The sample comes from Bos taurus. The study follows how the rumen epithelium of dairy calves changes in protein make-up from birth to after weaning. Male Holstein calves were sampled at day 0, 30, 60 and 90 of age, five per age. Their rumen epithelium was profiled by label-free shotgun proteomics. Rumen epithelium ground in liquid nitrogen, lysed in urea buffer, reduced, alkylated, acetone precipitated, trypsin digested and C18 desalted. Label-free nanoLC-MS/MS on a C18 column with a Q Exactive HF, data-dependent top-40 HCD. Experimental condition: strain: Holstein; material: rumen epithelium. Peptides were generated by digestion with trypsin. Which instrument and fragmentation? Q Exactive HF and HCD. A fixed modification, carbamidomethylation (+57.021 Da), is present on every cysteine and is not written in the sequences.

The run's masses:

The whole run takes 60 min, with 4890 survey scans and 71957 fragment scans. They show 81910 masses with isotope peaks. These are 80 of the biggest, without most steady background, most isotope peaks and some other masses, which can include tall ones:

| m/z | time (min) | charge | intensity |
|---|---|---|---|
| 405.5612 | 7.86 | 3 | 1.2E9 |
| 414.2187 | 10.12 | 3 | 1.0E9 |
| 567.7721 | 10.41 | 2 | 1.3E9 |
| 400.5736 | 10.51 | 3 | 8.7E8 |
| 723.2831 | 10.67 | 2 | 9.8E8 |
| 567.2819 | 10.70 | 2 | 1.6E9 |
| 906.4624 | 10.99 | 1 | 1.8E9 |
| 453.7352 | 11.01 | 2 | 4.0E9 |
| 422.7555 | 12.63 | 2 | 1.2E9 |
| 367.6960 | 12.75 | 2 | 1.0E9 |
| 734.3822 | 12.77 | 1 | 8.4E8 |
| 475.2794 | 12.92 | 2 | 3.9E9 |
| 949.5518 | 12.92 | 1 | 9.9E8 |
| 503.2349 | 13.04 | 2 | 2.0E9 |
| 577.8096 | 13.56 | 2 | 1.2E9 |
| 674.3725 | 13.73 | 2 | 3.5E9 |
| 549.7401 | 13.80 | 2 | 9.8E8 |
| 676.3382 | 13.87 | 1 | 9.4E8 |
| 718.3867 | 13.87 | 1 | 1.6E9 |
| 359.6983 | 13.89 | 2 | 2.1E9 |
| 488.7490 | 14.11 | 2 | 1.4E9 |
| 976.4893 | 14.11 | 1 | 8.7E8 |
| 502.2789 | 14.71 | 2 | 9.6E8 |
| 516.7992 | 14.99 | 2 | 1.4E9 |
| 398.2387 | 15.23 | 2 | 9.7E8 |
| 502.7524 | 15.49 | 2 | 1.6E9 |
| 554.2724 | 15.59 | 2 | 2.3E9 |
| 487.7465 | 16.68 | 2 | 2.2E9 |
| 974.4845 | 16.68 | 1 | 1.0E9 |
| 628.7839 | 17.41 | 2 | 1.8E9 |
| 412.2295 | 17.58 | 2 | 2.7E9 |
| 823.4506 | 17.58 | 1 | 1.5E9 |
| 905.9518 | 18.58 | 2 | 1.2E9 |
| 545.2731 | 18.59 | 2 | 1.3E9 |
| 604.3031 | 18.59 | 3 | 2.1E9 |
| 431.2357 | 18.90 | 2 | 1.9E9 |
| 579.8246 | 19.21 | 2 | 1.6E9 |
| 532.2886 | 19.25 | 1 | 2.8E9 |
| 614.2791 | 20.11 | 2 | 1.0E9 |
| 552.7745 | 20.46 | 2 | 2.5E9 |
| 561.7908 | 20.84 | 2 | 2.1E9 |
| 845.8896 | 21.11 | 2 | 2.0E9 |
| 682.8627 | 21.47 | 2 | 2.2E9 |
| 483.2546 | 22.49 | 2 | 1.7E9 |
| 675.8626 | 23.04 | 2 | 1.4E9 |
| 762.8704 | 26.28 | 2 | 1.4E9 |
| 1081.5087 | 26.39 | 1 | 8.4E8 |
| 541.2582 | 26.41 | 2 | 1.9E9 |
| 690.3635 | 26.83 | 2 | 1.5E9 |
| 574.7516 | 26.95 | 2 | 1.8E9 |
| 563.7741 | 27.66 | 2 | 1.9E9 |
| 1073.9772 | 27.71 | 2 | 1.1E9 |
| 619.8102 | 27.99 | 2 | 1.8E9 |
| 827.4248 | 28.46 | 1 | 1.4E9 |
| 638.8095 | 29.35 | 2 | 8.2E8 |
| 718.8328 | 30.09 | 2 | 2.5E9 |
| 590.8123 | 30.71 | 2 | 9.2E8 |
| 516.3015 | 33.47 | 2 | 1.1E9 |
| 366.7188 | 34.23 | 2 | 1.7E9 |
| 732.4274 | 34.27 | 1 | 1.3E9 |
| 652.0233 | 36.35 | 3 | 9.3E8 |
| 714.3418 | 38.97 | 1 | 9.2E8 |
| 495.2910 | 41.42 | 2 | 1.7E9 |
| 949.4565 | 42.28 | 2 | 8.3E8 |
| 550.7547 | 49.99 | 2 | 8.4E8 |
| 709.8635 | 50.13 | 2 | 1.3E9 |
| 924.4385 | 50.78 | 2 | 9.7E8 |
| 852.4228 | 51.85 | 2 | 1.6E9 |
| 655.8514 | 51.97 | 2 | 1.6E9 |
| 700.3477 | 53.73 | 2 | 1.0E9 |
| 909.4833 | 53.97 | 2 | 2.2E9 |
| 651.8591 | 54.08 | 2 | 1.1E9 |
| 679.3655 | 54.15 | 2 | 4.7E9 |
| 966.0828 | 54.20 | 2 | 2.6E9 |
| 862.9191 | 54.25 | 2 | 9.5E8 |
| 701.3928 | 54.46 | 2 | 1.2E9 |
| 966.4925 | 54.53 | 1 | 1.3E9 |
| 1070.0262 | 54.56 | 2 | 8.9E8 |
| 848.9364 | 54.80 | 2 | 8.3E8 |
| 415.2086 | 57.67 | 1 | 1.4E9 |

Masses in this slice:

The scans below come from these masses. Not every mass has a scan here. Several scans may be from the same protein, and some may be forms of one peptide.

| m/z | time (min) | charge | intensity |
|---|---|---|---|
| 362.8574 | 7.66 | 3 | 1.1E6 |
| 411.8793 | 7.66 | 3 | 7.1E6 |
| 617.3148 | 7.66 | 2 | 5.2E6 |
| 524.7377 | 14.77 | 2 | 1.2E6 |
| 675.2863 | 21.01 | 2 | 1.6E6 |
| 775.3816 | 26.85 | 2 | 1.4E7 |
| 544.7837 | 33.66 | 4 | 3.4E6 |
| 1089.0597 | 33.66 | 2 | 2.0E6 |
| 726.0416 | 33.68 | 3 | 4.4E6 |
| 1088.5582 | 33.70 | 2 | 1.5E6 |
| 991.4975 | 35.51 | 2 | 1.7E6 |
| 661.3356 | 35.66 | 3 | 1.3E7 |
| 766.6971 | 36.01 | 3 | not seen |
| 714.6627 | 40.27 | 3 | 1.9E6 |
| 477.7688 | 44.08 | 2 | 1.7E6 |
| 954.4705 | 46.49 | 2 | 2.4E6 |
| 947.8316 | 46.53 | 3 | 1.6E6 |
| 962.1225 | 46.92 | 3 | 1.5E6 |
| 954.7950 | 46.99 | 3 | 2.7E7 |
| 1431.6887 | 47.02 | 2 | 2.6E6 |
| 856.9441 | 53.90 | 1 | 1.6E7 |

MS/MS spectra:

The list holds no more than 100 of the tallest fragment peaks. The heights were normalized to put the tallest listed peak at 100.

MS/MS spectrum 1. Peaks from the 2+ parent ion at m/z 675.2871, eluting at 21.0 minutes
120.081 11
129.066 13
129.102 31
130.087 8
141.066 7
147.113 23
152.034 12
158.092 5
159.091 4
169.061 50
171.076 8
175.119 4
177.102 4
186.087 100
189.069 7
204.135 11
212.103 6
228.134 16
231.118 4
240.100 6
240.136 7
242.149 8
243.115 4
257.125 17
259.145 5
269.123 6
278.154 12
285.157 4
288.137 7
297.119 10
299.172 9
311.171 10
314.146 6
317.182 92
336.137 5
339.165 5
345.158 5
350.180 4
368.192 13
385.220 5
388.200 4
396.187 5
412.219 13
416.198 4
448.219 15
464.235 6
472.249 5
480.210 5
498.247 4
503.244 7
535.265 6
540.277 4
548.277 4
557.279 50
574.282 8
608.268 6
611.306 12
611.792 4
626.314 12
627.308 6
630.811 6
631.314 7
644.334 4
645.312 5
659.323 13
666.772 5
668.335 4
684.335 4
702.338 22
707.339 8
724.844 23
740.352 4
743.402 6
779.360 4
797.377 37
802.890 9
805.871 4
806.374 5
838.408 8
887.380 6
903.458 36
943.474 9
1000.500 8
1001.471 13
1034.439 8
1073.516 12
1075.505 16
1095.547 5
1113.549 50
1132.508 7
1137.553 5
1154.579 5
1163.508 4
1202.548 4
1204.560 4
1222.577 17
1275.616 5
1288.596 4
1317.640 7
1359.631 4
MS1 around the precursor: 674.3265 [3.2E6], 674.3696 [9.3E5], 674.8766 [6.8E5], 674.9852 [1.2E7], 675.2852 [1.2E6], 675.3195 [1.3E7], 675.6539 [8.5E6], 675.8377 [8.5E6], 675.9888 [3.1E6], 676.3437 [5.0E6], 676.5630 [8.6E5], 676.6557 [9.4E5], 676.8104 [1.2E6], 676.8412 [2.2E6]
Leading candidate: WEFTCQHGER
Match confidence: 90%
Other possibilities: -
From: Gamma-interferon-inducible lysosomal thiol reductase (IFI30, A6QPN6)
Peak assignments: imm(F) (120.081) | y1-NH3 (158.092) | imm(W) (159.091) | y1 (175.119) | a2 (288.137) | y4 (498.247) | precursor-NH3++ (666.772) | y7 (887.380) | y8 (1034.439) | y9 (1163.508)
Looks chimeric with: KFGDPVVQSDMK [z=2] - y1 (147.113) | y2 (278.154) | b4 (448.219) | y4 (480.210) | y5 (608.268) | y6 (707.339) | y8 (903.458) | y10 (1075.505) | y11 (1222.577)

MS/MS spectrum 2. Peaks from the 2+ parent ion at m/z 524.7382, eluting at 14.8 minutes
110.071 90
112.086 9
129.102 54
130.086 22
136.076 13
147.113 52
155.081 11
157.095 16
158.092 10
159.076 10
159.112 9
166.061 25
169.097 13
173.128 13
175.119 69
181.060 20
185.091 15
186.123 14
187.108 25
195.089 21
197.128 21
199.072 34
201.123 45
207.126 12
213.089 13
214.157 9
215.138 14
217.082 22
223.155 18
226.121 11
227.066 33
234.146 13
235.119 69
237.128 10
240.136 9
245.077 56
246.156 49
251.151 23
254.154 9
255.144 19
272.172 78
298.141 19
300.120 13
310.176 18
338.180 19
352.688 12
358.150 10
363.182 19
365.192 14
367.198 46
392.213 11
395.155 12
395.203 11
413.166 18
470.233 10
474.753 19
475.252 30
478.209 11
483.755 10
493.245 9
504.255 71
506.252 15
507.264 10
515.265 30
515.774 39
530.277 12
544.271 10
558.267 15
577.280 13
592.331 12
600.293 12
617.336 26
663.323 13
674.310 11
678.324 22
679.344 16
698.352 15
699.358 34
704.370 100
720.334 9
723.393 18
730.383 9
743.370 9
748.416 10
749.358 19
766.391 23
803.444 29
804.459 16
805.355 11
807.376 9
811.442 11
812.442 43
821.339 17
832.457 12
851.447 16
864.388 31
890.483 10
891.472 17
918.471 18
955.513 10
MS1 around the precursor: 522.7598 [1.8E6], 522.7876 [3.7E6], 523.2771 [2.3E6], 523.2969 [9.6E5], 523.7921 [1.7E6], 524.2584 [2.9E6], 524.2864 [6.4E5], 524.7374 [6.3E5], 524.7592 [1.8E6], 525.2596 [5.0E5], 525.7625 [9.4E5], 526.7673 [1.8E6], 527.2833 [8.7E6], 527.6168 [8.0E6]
Leading candidate: SPDATVDMGR
Match confidence: 90%
Other possibilities: -
From: alpha-mannosidase (MAN2C1, F1MWT0)
Peak assignments: imm(R-NH3) (112.086) | a2 (157.095) | y1-NH3 (158.092) | y1 (175.119) | b2 (185.091) | b3 (300.120) | y3 (363.182) | y4 (478.209) | y5 (577.280) | y6 (678.324) | y7 (749.358) | y8 (864.388)

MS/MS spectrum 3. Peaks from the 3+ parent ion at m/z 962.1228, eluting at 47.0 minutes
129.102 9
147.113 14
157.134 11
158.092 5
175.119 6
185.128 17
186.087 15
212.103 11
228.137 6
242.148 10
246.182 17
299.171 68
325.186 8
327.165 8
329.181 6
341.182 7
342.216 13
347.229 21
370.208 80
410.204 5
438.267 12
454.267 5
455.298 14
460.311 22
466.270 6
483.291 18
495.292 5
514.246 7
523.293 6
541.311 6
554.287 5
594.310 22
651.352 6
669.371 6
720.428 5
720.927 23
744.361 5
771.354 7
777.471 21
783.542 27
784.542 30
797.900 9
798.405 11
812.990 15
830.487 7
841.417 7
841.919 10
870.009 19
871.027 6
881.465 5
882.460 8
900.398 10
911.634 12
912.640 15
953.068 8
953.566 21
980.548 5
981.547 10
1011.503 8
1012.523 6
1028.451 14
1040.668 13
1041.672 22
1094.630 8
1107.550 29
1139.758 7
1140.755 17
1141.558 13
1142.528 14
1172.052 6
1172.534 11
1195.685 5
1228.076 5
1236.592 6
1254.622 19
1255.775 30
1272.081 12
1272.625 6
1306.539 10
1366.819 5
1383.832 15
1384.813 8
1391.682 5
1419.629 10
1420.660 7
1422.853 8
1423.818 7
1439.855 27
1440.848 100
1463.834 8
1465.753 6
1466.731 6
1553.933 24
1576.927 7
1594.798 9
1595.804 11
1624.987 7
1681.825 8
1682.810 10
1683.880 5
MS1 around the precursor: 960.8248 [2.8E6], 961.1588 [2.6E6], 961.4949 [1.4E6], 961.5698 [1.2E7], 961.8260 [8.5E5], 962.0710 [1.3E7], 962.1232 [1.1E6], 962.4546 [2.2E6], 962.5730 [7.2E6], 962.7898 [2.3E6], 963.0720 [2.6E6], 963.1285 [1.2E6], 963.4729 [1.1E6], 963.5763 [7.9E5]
Leading candidate: LTQAQTFDYSEIPNFPESTVPGHAGR plus a sodium ion in place of a proton (+21.982 Da), site not determined
Match confidence: 40%
Other possibilities: anything else (confidence 60%)
From: Purine nucleoside phosphorylase (PNP, P55859), if the peptide is right
Peak assignments: y1-NH3 (158.092) | y1 (175.119) | b3-H2O (325.186) | y11++ (554.287) | y6 (594.310) | y9 (881.465) | y11 (1107.550) | y21++ (1172.052) | y12-H2O (1236.592) | y12 (1254.622) | b11 (1306.539) | b12 (1419.629)

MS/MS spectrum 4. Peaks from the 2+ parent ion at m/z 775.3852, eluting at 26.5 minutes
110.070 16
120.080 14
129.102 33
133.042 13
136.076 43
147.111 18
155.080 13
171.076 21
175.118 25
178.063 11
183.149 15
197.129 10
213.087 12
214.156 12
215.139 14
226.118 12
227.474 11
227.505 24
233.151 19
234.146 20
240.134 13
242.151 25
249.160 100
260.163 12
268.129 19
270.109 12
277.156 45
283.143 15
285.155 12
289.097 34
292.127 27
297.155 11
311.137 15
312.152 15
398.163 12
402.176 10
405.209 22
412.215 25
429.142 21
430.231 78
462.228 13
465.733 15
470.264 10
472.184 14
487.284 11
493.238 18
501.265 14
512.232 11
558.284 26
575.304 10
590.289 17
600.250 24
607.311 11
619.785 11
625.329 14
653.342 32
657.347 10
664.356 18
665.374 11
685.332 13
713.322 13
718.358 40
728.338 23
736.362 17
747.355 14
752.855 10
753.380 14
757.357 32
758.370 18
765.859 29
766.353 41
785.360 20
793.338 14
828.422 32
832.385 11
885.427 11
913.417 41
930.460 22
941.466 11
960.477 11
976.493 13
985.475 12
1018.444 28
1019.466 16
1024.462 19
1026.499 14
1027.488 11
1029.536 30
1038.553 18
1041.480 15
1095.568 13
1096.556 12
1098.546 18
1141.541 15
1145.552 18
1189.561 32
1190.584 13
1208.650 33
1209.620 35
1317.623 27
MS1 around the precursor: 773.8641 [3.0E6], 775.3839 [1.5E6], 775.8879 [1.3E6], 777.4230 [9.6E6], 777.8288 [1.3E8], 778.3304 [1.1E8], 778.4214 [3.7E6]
Leading candidate: LYQGQKPDVCQLT
Match confidence: 99%
Other possibilities: -
From: Gamma-interferon-inducible lysosomal thiol reductase (IFI30, A6QPN6)
Peak assignments: imm(C(cam)) (133.042) | imm(Y) (136.076) | y2-H2O (215.139) | y2 (233.151) | a2 (249.160) | b2 (277.156) | int PDV (312.152) | int CQL (402.176) | b3 (405.209) | b4 (462.228) | b8++ (465.733) | int PDVC (472.184) | b5 (590.289) | int PDVCQL (713.322) | y7 (832.385) | b8 (930.460) | y8 (960.477) | b9 (1029.536) | y10 (1145.552) | b10 (1189.561) | b11 (1317.623)

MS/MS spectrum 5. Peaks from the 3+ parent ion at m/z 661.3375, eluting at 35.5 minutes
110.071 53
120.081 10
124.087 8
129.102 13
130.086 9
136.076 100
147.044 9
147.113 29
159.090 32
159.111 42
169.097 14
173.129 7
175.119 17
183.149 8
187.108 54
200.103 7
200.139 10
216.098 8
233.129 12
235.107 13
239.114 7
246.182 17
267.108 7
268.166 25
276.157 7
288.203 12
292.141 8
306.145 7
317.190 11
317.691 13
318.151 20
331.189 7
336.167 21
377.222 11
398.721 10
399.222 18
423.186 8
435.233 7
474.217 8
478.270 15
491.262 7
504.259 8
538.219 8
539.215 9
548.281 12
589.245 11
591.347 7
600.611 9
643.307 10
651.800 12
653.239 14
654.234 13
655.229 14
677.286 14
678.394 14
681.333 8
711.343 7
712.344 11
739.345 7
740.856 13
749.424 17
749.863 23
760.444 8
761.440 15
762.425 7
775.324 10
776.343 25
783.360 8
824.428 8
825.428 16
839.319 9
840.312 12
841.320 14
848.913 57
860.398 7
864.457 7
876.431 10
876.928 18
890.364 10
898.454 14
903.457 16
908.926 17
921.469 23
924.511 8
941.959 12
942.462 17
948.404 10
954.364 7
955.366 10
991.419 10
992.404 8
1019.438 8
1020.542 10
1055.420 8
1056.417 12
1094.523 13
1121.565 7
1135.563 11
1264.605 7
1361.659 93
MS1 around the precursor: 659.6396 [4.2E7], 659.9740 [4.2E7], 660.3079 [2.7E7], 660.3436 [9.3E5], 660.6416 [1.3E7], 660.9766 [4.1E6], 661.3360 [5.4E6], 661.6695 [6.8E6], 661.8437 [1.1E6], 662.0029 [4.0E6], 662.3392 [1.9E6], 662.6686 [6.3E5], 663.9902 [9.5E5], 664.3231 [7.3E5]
Leading candidate: VSVPTHPEDVGDASLTMVK
Match confidence: 99%
Other possibilities: -
From: Versican core protein (VCAN, P81282)
Peak assignments: imm(H) (110.071) | y1-H2O (129.102) | y1-NH3 (130.086) | y1 (147.113) | a2 (159.111) | b2-H2O (169.097) | b2 (187.108) | int TH (239.114) | y2 (246.182) | b3-H2O (268.166) | int PTH (336.167) | y3 (377.222) | int VPTH (435.233) | y4 (478.270) | y5 (591.347) | int PTHPED (677.286) | y6 (678.394) | y13++ (681.333) | y14-H2O++ (740.856) | y7 (749.424) | y14++ (749.863) | y16++ (848.913) | y8 (864.457) | y17++ (898.454) | y9-H2O (903.457) | y9 (921.469) | y18++ (941.959) | y18++ 13C (942.462) | y10 (1020.542) | y11 (1135.563) | y12 (1264.605) | y13 (1361.659)

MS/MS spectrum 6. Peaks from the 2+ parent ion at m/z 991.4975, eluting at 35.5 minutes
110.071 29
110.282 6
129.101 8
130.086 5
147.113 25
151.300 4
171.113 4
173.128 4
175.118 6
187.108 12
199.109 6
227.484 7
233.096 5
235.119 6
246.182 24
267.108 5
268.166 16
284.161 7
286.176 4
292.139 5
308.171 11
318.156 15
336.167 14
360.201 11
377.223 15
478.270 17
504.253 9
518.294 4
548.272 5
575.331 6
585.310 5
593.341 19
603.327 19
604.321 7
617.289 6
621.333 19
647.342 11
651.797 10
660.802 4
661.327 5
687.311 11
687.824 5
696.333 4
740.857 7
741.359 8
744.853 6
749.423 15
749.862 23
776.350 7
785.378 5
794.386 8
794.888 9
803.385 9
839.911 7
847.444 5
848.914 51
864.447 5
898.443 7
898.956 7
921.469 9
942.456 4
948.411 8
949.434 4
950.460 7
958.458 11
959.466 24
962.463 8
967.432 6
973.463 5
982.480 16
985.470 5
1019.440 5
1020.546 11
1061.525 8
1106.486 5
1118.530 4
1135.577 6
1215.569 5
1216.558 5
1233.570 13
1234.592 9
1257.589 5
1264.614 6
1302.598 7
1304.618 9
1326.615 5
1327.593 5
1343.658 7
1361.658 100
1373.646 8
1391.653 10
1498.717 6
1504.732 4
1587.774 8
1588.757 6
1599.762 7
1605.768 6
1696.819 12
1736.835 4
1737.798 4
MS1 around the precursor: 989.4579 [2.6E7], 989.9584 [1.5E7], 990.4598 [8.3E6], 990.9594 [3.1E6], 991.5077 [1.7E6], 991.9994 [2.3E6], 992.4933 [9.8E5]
The same neutral mass as scan 5, at another charge and at about the same time. Shared peaks include scan 5's y9, y10, y11, y12, y13, y14++, y16++ and y17++.
Leading candidate: VSVPTHPEDVGDASLTMVK
Match confidence: 99%
Other possibilities: -
From: Versican core protein (VCAN, P81282)
Peak assignments: imm(H) (110.071) | y1-H2O (129.101) | y1-NH3 (130.086) | y1 (147.113) | int PT-CO (171.113) | b2 (187.108) | int PT (199.109) | int TM (233.096) | int HP (235.119) | y2 (246.182) | b3-H2O (268.166) | int SVP (284.161) | b3 (286.176) | int PTH-H2O (318.156) | int PTH (336.167) | y3-NH3 (360.201) | y3 (377.223) | y4 (478.270) | a6 (593.341) | b6-H2O (603.327) | b12++ (617.289) | b6 (621.333) | b14-H2O++ (687.311) | b14++ (696.333) | y14-H2O++ (740.857) | y14-NH3++ (741.359) | y7 (749.423) | y14++ (749.862) | b16-H2O++ (794.386) | b16-H2O++ 13C (794.888) | b16++ (803.385) | y16-H2O++ (839.911) | b8 (847.444) | y16++ (848.914) | y8 (864.447) | y17++ (898.443) | y9 (921.469) | b9 (962.463) | precursor-H2O++ (982.480) | y10 (1020.546) | b10 (1061.525) | b11 (1118.530) | y11 (1135.577) | b12-H2O (1215.569) | b12 (1233.570) | y12 (1264.614) | b13 (1304.618) | y13-H2O (1343.658) | y13 (1361.658) | b14-H2O (1373.646) | b14 (1391.653) | y14 (1498.717) | b15 (1504.732) | b16-H2O (1587.774) | y15 (1599.762) | b16 (1605.768) | y16 (1696.819) | b17 (1736.835)

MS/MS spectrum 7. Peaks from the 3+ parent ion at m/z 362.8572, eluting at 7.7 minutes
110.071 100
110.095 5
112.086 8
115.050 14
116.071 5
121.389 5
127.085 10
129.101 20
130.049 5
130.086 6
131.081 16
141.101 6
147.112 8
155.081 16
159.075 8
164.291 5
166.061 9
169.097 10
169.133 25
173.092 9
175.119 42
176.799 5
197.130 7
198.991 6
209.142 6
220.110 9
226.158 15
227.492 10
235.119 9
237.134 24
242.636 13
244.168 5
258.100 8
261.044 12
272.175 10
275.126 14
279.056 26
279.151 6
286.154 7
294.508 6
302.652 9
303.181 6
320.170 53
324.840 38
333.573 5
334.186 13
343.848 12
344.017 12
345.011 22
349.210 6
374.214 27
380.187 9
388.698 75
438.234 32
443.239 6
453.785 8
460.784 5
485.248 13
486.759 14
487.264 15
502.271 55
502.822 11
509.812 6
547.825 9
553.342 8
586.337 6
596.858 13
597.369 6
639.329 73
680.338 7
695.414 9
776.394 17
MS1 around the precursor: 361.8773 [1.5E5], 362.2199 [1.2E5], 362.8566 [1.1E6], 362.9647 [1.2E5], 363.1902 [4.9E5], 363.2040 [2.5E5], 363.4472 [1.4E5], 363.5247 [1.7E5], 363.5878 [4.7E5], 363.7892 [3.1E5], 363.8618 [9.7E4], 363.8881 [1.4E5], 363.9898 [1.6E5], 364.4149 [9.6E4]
Leading candidate: GGPVHHQAQR
Match confidence: 99%
Other possibilities: -
From: ELAV-like protein (ELAVL1, A0AAA9S5T9)
Peak assignments: imm(H) (110.071) | imm(R-NH3) (112.086) | b2 (115.050) | int GP-CO (127.085) | int GP (155.081) | int PV-CO (169.133) | y1 (175.119) | int PV (197.130) | int VH-CO (209.142) | int VH (237.134) | int HH (275.126) | y2-NH3 (286.154) | y2 (303.181) | y5++ (320.170) | y8+++ (324.840) | int PVH (334.186) | y9+++ (343.848) | y3 (374.214) | y6-NH3++ (380.187) | y6++ (388.698) | y7++ (438.234) | y4-NH3 (485.248) | y8++ (486.759) | y8++ 13C (487.264) | y4 (502.271) | y5 (639.329) | y6 (776.394)

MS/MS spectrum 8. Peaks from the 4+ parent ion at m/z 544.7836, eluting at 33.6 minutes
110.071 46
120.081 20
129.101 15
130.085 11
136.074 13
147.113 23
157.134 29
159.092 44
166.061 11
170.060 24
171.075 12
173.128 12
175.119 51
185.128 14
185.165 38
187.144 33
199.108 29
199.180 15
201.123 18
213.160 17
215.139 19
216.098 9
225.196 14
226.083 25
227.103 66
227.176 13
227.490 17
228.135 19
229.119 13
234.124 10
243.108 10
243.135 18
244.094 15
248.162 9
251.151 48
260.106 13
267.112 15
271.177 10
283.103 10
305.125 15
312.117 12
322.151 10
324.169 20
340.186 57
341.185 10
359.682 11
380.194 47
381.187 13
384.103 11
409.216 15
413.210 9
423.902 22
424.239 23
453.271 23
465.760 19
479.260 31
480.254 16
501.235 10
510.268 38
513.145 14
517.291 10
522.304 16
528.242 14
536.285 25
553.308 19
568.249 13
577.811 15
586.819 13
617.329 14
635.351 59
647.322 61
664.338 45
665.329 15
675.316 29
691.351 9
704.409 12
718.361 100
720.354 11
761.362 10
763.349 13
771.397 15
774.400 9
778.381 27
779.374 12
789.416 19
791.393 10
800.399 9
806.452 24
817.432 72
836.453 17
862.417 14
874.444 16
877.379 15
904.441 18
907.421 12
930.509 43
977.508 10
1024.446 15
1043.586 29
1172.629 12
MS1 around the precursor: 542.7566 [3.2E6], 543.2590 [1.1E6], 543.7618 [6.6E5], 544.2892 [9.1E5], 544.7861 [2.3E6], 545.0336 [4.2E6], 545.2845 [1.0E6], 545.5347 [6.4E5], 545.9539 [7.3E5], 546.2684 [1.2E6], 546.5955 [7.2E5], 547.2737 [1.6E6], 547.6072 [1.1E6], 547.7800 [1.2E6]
Leading candidate: IHEVGQNEPELLVAHAYTR
Match confidence: 99%
Other possibilities: -
From: heme oxygenase (biliverdin-producing) (HMOX2, F1MTY9)
Peak assignments: imm(H) (110.071) | imm(Y) (136.074) | y1 (175.119) | int LV-CO (185.165) | int EP-CO (199.108) | int LL-CO (199.180) | int EV-CO (201.123) | int LV (213.160) | int EL-CO (215.139) | int NE-CO (216.098) | int NE-H2O (226.083) | int EP (227.103) | int LL (227.176) | int EV (229.119) | int QN (243.108) | int EL (243.135) | int NE (244.094) | b2 (251.151) | y5++ (324.169) | int PEL (340.186) | y6++ (359.682) | b3 (380.194) | b7-NH3++ (381.187) | y7++ (409.216) | y11+++ (423.902) | y11+++ 13C (424.239) | int PELL (453.271) | y8++ (465.760) | b4 (479.260) | y4 (510.268) | y9++ (522.304) | b5 (536.285) | y10-H2O++ (577.811) | y10++ (586.819) | y11++ (635.351) | y5 (647.322) | b6 (664.338) | y12-NH3++ (691.351) | y6 (718.361) | b7-NH3 (761.362) | b7 (778.381) | y7-NH3 (800.399) | y7 (817.432) | b8 (907.421) | y8 (930.509) | y9 (1043.586) | y10 (1172.629)

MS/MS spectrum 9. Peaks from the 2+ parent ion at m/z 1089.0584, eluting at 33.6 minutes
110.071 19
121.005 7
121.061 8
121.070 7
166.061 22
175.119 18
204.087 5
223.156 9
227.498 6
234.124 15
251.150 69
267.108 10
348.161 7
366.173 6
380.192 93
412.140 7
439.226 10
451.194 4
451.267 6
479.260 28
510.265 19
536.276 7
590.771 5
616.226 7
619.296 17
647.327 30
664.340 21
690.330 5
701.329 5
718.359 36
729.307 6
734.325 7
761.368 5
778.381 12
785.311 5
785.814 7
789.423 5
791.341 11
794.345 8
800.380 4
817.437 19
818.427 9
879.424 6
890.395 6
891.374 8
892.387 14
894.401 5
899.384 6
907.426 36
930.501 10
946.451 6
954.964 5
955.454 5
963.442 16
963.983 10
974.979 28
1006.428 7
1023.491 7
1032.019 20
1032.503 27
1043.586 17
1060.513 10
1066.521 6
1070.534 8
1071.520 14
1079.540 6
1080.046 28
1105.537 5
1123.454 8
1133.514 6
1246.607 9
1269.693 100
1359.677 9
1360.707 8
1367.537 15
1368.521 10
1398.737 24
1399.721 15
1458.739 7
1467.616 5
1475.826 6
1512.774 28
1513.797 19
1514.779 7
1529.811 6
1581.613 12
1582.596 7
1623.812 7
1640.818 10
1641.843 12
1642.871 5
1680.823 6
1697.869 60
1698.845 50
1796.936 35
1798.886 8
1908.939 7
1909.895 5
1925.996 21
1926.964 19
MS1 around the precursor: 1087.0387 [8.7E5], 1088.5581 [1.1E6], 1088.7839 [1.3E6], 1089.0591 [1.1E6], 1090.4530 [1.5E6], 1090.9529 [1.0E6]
Leading candidate: IHEVGQNEPELLVAHAYTR at M+1
Match confidence: 99%
Other possibilities: -
From: heme oxygenase (biliverdin-producing) (HMOX2, F1MTY9)
Peak assignments: imm(H) (110.071) | y1 (175.119) | a2 (223.156) | b2 (251.150) | int HE (267.108) | b3 (380.192) | y3 (439.226) | a4 (451.267) | b4 (479.260) | y4 (510.265) | b5 (536.276) | y5 (647.327) | b6 (664.340) | y6-NH3 (701.329) | y6 (718.359) | b7-NH3 (761.368) | b7 (778.381) | y7 (817.437) | a8 (879.424) | b8-NH3 (890.395) | b8 (907.426) | y8 (930.501) | y17-NH3++ (954.964) | y18-NH3++ (1023.491) | y18++ (1032.019) | y9 (1043.586) | precursor-H2O++ (1079.540) | precursor-NH3++ (1080.046) | b10 (1133.514) | b11 (1246.607) | y11 (1269.693) | b12 (1359.677) | y12 (1398.737) | b13 (1458.739) | y13 (1512.774) | b14 (1529.811) | y14-NH3 (1623.812) | y14 (1640.818) | y15-NH3 (1680.823) | y15 (1697.869) | y16 (1796.936) | y17-NH3 (1908.939) | y17 (1925.996)

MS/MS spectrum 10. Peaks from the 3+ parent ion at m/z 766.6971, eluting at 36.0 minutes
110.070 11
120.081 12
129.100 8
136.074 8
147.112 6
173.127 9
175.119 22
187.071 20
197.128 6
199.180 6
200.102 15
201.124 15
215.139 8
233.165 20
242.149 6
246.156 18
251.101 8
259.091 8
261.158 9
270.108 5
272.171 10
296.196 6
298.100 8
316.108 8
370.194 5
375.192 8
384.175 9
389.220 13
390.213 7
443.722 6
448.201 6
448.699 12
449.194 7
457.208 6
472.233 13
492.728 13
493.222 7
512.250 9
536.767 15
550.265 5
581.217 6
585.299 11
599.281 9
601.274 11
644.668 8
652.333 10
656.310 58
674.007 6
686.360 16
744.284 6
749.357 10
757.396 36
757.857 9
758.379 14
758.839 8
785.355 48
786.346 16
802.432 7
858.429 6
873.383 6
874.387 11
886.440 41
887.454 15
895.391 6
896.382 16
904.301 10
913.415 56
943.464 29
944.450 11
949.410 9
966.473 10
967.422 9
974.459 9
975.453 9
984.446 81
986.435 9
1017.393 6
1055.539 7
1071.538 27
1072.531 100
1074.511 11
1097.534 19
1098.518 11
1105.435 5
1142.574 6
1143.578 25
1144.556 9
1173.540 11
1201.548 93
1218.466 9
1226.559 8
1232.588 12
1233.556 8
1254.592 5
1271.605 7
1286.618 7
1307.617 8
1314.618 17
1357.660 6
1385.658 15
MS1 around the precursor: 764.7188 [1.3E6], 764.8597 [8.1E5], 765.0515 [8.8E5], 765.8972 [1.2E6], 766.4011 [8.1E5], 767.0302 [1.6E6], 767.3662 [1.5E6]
Leading candidate: RWELTAEGEEIAQEGSHEAR
Match confidence: 99%
Other possibilities: -
From: Phenylalanine--tRNA ligase alpha subunit (FARSA, A7MBD4)
Peak assignments: imm(H) (110.070) | y1 (175.119) | int EG (187.071) | int LT-H2O (197.128) | int AQ (200.102) | int LT (215.139) | y2 (246.156) | int EE (259.091) | b6-H2O++ (370.194) | y3 (375.192) | y7-H2O++ (384.175) | b7++ (443.722) | y8-H2O++ (448.201) | y8-NH3++ (448.699) | y8++ (457.208) | b3 (472.233) | y9++ (492.728) | y4 (512.250) | b9++ (536.767) | y5 (599.281) | b10++ (601.274) | y6 (656.310) | b5 (686.360) | b6 (757.396) | y7 (785.355) | b7 (886.440) | y8-H2O (895.391) | y8-NH3 (896.382) | y8 (913.415) | b8 (943.464) | y9-NH3 (967.422) | y9 (984.446) | y10 (1097.534) | b10 (1201.548) | y11 (1226.559) | b11 (1314.618) | b12 (1385.658)

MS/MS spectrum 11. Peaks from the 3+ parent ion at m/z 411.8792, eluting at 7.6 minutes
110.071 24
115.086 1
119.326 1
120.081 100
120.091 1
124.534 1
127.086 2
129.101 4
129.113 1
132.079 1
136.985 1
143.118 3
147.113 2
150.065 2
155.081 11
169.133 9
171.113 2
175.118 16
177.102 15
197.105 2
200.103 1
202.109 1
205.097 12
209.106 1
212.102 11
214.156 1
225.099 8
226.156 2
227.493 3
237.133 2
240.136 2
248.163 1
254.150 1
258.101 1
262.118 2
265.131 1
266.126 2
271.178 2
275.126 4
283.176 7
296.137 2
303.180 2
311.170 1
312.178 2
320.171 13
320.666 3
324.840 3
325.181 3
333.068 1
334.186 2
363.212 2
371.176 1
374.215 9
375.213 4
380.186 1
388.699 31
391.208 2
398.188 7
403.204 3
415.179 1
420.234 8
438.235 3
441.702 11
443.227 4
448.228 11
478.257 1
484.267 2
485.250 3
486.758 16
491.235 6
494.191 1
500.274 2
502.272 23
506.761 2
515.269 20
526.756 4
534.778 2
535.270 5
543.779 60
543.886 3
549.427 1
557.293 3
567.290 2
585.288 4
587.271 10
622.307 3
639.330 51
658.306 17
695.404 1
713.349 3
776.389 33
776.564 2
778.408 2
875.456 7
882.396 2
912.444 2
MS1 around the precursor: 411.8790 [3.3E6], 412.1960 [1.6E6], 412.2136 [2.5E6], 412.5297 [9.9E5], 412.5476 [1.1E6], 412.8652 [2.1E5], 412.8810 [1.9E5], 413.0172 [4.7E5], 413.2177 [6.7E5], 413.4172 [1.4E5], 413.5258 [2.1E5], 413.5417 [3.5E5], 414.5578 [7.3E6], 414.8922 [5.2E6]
Compared with scan 7, this peptide measures about 147.07 Da heavier. The two peak together, so the shorter may have broken off the longer in the ion source. Shared peaks include scan 7's y4, y5, y5++, y6, y6++, y7++, y8++ and y8+++. Shifted by that mass: that scan's b2 to 262.118 (b3 here).
Leading candidate: FGGPVHHQAQR
Match confidence: 99%
Other possibilities: -
From: ELAV-like protein (ELAVL1, A0AAA9S5T9)
Peak assignments: imm(H) (110.071) | imm(F) (120.081) | int GP-CO (127.086) | imm(R) (129.113) | int GP (155.081) | y1 (175.118) | a2 (177.102) | int QA (200.103) | b2 (205.097) | int GGP (212.102) | int VH (237.133) | int GPV (254.150) | b3 (262.118) | int HQ (266.126) | int HH (275.126) | y2 (303.180) | int GGPV (311.170) | y5++ (320.171) | y8+++ (324.840) | int PVH (334.186) | y3 (374.215) | y6-NH3++ (380.186) | y6++ (388.699) | int GPVH (391.208) | y7++ (438.235) | y4-NH3 (485.250) | y8++ (486.758) | y4 (502.272) | y9-NH3++ (506.761) | y9++ (515.269) | y10-NH3++ (535.270) | y10++ (543.779) | y5-NH3 (622.307) | y5 (639.330) | y6 (776.389) | y7 (875.456)

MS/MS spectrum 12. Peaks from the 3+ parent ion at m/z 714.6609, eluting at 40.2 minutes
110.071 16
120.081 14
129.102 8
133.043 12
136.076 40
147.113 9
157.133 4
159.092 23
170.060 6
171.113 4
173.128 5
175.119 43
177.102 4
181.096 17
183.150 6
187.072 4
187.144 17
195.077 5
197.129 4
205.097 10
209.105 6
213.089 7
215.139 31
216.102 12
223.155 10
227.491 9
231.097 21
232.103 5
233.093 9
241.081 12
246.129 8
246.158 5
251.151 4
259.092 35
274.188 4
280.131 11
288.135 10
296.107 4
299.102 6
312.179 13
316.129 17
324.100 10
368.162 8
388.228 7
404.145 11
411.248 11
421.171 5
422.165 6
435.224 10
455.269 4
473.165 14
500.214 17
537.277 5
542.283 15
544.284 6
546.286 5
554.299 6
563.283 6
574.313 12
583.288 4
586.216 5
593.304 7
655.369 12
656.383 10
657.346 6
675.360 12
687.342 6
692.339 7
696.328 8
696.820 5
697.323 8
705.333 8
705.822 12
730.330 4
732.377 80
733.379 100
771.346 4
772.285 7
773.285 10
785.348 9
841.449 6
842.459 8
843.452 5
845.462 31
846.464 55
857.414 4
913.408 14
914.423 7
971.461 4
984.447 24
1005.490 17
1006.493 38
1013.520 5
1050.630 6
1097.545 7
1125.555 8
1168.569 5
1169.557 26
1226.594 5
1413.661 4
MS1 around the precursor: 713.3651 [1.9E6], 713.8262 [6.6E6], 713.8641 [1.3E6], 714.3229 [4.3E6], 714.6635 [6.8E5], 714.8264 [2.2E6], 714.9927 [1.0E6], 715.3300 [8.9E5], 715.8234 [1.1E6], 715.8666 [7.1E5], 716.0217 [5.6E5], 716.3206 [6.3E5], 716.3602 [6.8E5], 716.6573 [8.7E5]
Against scan 10, the neutral mass is about 156.11 Da lighter. Shared peaks include scan 10's y1, y2, y7, y8, y9 and y10. Moved by the same mass: scan 10's b3 to 316.129 (b2 here), b7 to 730.330 (b6 here).
Leading candidate: WELTAEGEEIAQEGSHEAR
Match confidence: 90%
Other possibilities: -
From: Phenylalanine--tRNA ligase alpha subunit (FARSA, A7MBD4)
Peak assignments: imm(H) (110.071) | imm(W) (159.092) | y1 (175.119) | y2 (246.158) | a2 (288.135) | b2 (316.129) | b5-H2O (583.288) | b6 (730.330) | y14++ (771.346) | y7 (785.348) | y8 (913.408) | y9 (984.447) | y10 (1097.545) | y11 (1226.594)
Looks chimeric with: EEYCIGTWNVR [z=2] - b2 (259.092) | y2 (274.188) | y3 (388.228) | y4 (574.313) | y5 (675.360) | y6 (732.377) | y7 (845.462) | y8 (1005.490)

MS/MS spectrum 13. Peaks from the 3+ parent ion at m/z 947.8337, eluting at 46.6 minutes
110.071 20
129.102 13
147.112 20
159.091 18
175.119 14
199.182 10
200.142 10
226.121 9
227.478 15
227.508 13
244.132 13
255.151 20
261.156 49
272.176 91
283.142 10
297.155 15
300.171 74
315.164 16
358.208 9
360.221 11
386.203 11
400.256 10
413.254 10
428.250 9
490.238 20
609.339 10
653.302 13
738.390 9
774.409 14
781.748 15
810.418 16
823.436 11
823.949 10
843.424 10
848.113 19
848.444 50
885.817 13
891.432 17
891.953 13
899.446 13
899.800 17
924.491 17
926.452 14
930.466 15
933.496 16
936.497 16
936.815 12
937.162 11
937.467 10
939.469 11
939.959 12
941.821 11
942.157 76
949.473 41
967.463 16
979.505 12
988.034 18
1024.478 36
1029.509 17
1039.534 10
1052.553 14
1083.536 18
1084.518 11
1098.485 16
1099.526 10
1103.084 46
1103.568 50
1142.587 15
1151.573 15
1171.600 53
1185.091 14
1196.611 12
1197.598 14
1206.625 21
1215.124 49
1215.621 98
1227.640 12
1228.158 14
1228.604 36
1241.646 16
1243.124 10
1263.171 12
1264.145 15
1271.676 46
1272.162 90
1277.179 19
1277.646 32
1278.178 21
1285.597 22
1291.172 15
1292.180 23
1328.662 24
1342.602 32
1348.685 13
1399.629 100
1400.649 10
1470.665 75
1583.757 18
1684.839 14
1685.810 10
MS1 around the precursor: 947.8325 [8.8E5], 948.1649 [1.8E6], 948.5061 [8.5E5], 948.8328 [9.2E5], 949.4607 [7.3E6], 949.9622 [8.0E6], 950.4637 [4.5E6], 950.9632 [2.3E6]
Leading candidate: no confident match

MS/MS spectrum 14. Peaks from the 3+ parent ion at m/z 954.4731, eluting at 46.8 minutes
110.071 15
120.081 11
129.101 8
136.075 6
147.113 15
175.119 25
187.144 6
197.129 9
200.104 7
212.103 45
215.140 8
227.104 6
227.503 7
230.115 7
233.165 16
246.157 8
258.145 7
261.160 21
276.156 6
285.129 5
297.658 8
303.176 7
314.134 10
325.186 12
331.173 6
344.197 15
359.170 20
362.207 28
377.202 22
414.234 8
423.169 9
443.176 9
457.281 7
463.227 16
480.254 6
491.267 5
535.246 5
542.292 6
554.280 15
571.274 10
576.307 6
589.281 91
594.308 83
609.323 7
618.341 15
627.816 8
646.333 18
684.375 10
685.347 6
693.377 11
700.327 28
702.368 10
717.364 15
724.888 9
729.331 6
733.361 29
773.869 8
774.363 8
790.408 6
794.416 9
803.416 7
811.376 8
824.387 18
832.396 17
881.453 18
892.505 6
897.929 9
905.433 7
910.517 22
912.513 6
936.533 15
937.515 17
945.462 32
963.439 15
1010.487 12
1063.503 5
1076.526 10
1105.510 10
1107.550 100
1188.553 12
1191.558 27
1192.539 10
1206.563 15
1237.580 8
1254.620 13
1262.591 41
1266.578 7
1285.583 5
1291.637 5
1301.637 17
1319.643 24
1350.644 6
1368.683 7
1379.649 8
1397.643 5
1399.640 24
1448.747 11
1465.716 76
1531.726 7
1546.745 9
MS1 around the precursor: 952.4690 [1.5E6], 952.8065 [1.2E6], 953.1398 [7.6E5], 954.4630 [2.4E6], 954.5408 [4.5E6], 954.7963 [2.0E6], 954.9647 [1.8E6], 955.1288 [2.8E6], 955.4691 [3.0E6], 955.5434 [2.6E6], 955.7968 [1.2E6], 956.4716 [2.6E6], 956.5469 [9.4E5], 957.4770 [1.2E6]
Leading candidate: LTQAQTFDYSEIPNFPKSTVPGHAGR
Match confidence: 99%
Other possibilities: -
From: a variant or close relative of Purine nucleoside phosphorylase (PNP, P55859)
Peak assignments: imm(H) (110.071) | imm(F) (120.081) | imm(Y) (136.075) | y1 (175.119) | a2 (187.144) | b2-H2O (197.129) | b2 (215.140) | y6++ (297.658) | y3 (303.176) | b3-H2O (325.186) | int PNF (359.170) | b4 (414.234) | b5 (542.292) | y6 (594.308) | y7 (693.377) | b7 (790.408) | y9 (881.453) | b8 (905.433) | b12-H2O (1379.649) | b12 (1397.643)
Looks chimeric with: LFTFHADICTLPDTEK [z=2] - y1 (147.113) | b2 (261.160) | y2 (276.156) | b3 (362.207) | y3 (377.202) | y5 (589.281) | b5 (646.333) | y6 (702.368) | b6 (717.364) | y7 (803.416) | b7 (832.396) | y8 (963.439) | y9 (1076.526) | b9 (1105.510) | y10 (1191.558) | b10 (1206.563) | y11 (1262.591) | b11 (1319.643) | y12 (1399.640) | b13 (1531.726)

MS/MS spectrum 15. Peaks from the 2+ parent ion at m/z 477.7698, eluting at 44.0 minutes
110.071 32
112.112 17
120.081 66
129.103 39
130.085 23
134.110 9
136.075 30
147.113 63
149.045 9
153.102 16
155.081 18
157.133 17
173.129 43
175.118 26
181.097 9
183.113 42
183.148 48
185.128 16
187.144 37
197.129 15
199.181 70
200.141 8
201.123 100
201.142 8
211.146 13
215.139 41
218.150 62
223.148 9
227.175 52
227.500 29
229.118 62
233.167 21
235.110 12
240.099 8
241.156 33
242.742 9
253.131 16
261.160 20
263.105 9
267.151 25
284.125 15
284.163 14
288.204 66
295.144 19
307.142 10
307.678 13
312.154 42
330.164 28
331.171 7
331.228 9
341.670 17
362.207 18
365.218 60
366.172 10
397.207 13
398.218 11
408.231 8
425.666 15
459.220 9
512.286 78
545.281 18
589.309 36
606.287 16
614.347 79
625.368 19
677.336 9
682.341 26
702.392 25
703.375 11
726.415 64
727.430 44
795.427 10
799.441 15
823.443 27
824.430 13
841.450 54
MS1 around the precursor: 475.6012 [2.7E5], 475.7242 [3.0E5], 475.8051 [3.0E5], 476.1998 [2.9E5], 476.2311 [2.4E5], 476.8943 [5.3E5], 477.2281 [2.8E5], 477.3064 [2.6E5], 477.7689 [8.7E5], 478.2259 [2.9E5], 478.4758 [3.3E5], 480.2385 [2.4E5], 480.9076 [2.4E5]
Leading candidate: LDTIFFAK
Match confidence: 99%
Other possibilities: -
From: Ubiquitin carboxyl-terminal hydrolase isozyme L5 (UCHL5, Q9XSJ0)
Peak assignments: imm(F) (120.081) | y1-H2O (129.103) | y1-NH3 (130.085) | y1 (147.113) | y2-H2O (200.141) | a2 (201.123) | y2 (218.150) | b2 (229.118) | b3-H2O (312.154) | b3 (330.164) | int TIF (362.207) | y3 (365.218) | y4 (512.286) | y5 (625.368) | y6 (726.415) | y7-H2O (823.443) | y7-NH3 (824.430) | y7 (841.450)

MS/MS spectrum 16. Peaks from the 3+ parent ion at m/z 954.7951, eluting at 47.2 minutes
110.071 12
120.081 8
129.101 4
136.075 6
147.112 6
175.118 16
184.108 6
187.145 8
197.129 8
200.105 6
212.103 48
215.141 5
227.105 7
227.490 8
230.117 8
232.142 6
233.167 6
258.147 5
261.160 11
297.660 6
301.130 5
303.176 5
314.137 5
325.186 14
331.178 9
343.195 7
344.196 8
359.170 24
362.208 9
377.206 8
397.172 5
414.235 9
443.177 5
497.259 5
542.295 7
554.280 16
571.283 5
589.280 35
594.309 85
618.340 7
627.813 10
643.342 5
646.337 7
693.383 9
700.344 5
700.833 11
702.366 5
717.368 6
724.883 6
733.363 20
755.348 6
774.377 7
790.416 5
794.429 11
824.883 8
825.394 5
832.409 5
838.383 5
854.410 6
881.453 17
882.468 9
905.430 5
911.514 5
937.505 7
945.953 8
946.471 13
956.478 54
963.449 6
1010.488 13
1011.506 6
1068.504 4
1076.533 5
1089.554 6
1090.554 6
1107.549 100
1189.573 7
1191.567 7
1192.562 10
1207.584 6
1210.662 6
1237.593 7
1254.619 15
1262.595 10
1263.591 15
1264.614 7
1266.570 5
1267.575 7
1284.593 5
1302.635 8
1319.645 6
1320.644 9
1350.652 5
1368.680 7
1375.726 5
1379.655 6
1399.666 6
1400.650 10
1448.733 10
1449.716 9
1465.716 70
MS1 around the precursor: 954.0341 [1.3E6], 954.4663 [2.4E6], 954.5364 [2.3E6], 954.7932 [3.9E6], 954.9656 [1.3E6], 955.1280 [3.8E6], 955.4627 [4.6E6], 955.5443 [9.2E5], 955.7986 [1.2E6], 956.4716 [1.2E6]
Leading candidate: LTQAQTFDYSEIPNFPESTVPGHAGR
Match confidence: 99%
Other possibilities: -
From: Purine nucleoside phosphorylase (PNP, P55859)
Peak assignments: imm(H) (110.071) | imm(F) (120.081) | imm(Y) (136.075) | y1 (175.118) | int PN-CO (184.108) | a2 (187.145) | b2-H2O (197.129) | int QA (200.105) | int PN (212.103) | b2 (215.141) | int PE (227.105) | y2 (232.142) | y6++ (297.660) | y3 (303.176) | int PES (314.137) | b3-H2O (325.186) | b3 (343.195) | int PNF (359.170) | b4 (414.235) | y5 (497.259) | b5 (542.295) | y11++ (554.280) | y6 (594.309) | y12++ (627.813) | b6 (643.342) | y7 (693.383) | y14++ (733.363) | b7 (790.416) | y8 (794.429) | y16++ (854.410) | y9 (881.453) | b8 (905.430) | y10 (1010.488) | b9 (1068.504) | y11-H2O (1089.554) | y11-H2O 13C (1090.554) | y11 (1107.549) | y12-NH3 (1237.593) | y12 (1254.619) | b11-H2O (1266.570) | b11-H2O 13C (1267.575) | b11 (1284.593) | y13-H2O (1350.652) | y13 (1368.680) | b12-H2O (1379.655) | y14 (1465.716)

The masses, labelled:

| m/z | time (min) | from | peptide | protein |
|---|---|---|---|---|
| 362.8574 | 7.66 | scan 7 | GGPVHHQAQR | ELAVL1 |
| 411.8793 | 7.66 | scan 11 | FGGPVHHQAQR | ELAVL1 |
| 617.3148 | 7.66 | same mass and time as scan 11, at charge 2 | FGGPVHHQAQR | ELAVL1 |
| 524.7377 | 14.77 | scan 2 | SPDATVDMGR | MAN2C1 |
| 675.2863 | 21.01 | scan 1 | WEFTCQHGER | IFI30 |
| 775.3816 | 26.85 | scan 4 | LYQGQKPDVCQLT | IFI30 |
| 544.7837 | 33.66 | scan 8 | IHEVGQNEPELLVAHAYTR | HMOX2 |
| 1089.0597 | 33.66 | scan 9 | IHEVGQNEPELLVAHAYTR at M+1 | HMOX2 |
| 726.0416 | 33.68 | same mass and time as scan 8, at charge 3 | IHEVGQNEPELLVAHAYTR | HMOX2 |
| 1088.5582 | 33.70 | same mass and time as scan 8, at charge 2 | IHEVGQNEPELLVAHAYTR | HMOX2 |
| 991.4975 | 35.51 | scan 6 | VSVPTHPEDVGDASLTMVK | VCAN |
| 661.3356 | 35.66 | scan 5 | VSVPTHPEDVGDASLTMVK | VCAN |
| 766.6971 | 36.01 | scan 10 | RWELTAEGEEIAQEGSHEAR | FARSA |
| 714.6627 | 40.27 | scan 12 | WELTAEGEEIAQEGSHEAR | FARSA |
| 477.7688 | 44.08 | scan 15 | LDTIFFAK | UCHL5 |
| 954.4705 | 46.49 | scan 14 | LTQAQTFDYSEIPNFPKSTVPGHAGR | a variant or close relative of PNP |
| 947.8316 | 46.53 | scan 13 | unassigned | - |
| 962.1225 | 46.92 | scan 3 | LTQAQTFDYSEIPNFPESTVPGHAGR with a sodium ion in place of a proton (+21.982 Da); the site is not settled (only a guess) | PNP, if the peptide is right |
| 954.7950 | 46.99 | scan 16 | LTQAQTFDYSEIPNFPESTVPGHAGR | PNP |
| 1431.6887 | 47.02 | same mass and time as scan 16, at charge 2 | LTQAQTFDYSEIPNFPESTVPGHAGR | PNP |
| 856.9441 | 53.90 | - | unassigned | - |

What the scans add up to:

- Scans 1 and 4: 2 peptides of Gamma-interferon-inducible lysosomal thiol reductase (IFI30, A6QPN6). These scans cover residues 107-116 and 222-234 of its 244 residues.
- Scans 7 and 11: 2 peptides of ELAV-like protein (ELAVL1, A0AAA9S5T9). These scans cover residues 355-365 of its 474 residues.
- Scans 10 and 12: 2 peptides of Phenylalanine--tRNA ligase alpha subunit (FARSA, A7MBD4). These scans cover residues 60-79 of its 508 residues.
- Scans 14 and 16: 2 peptides of Purine nucleoside phosphorylase (PNP, P55859) or of its close relatives. Scan 3 may belong here too.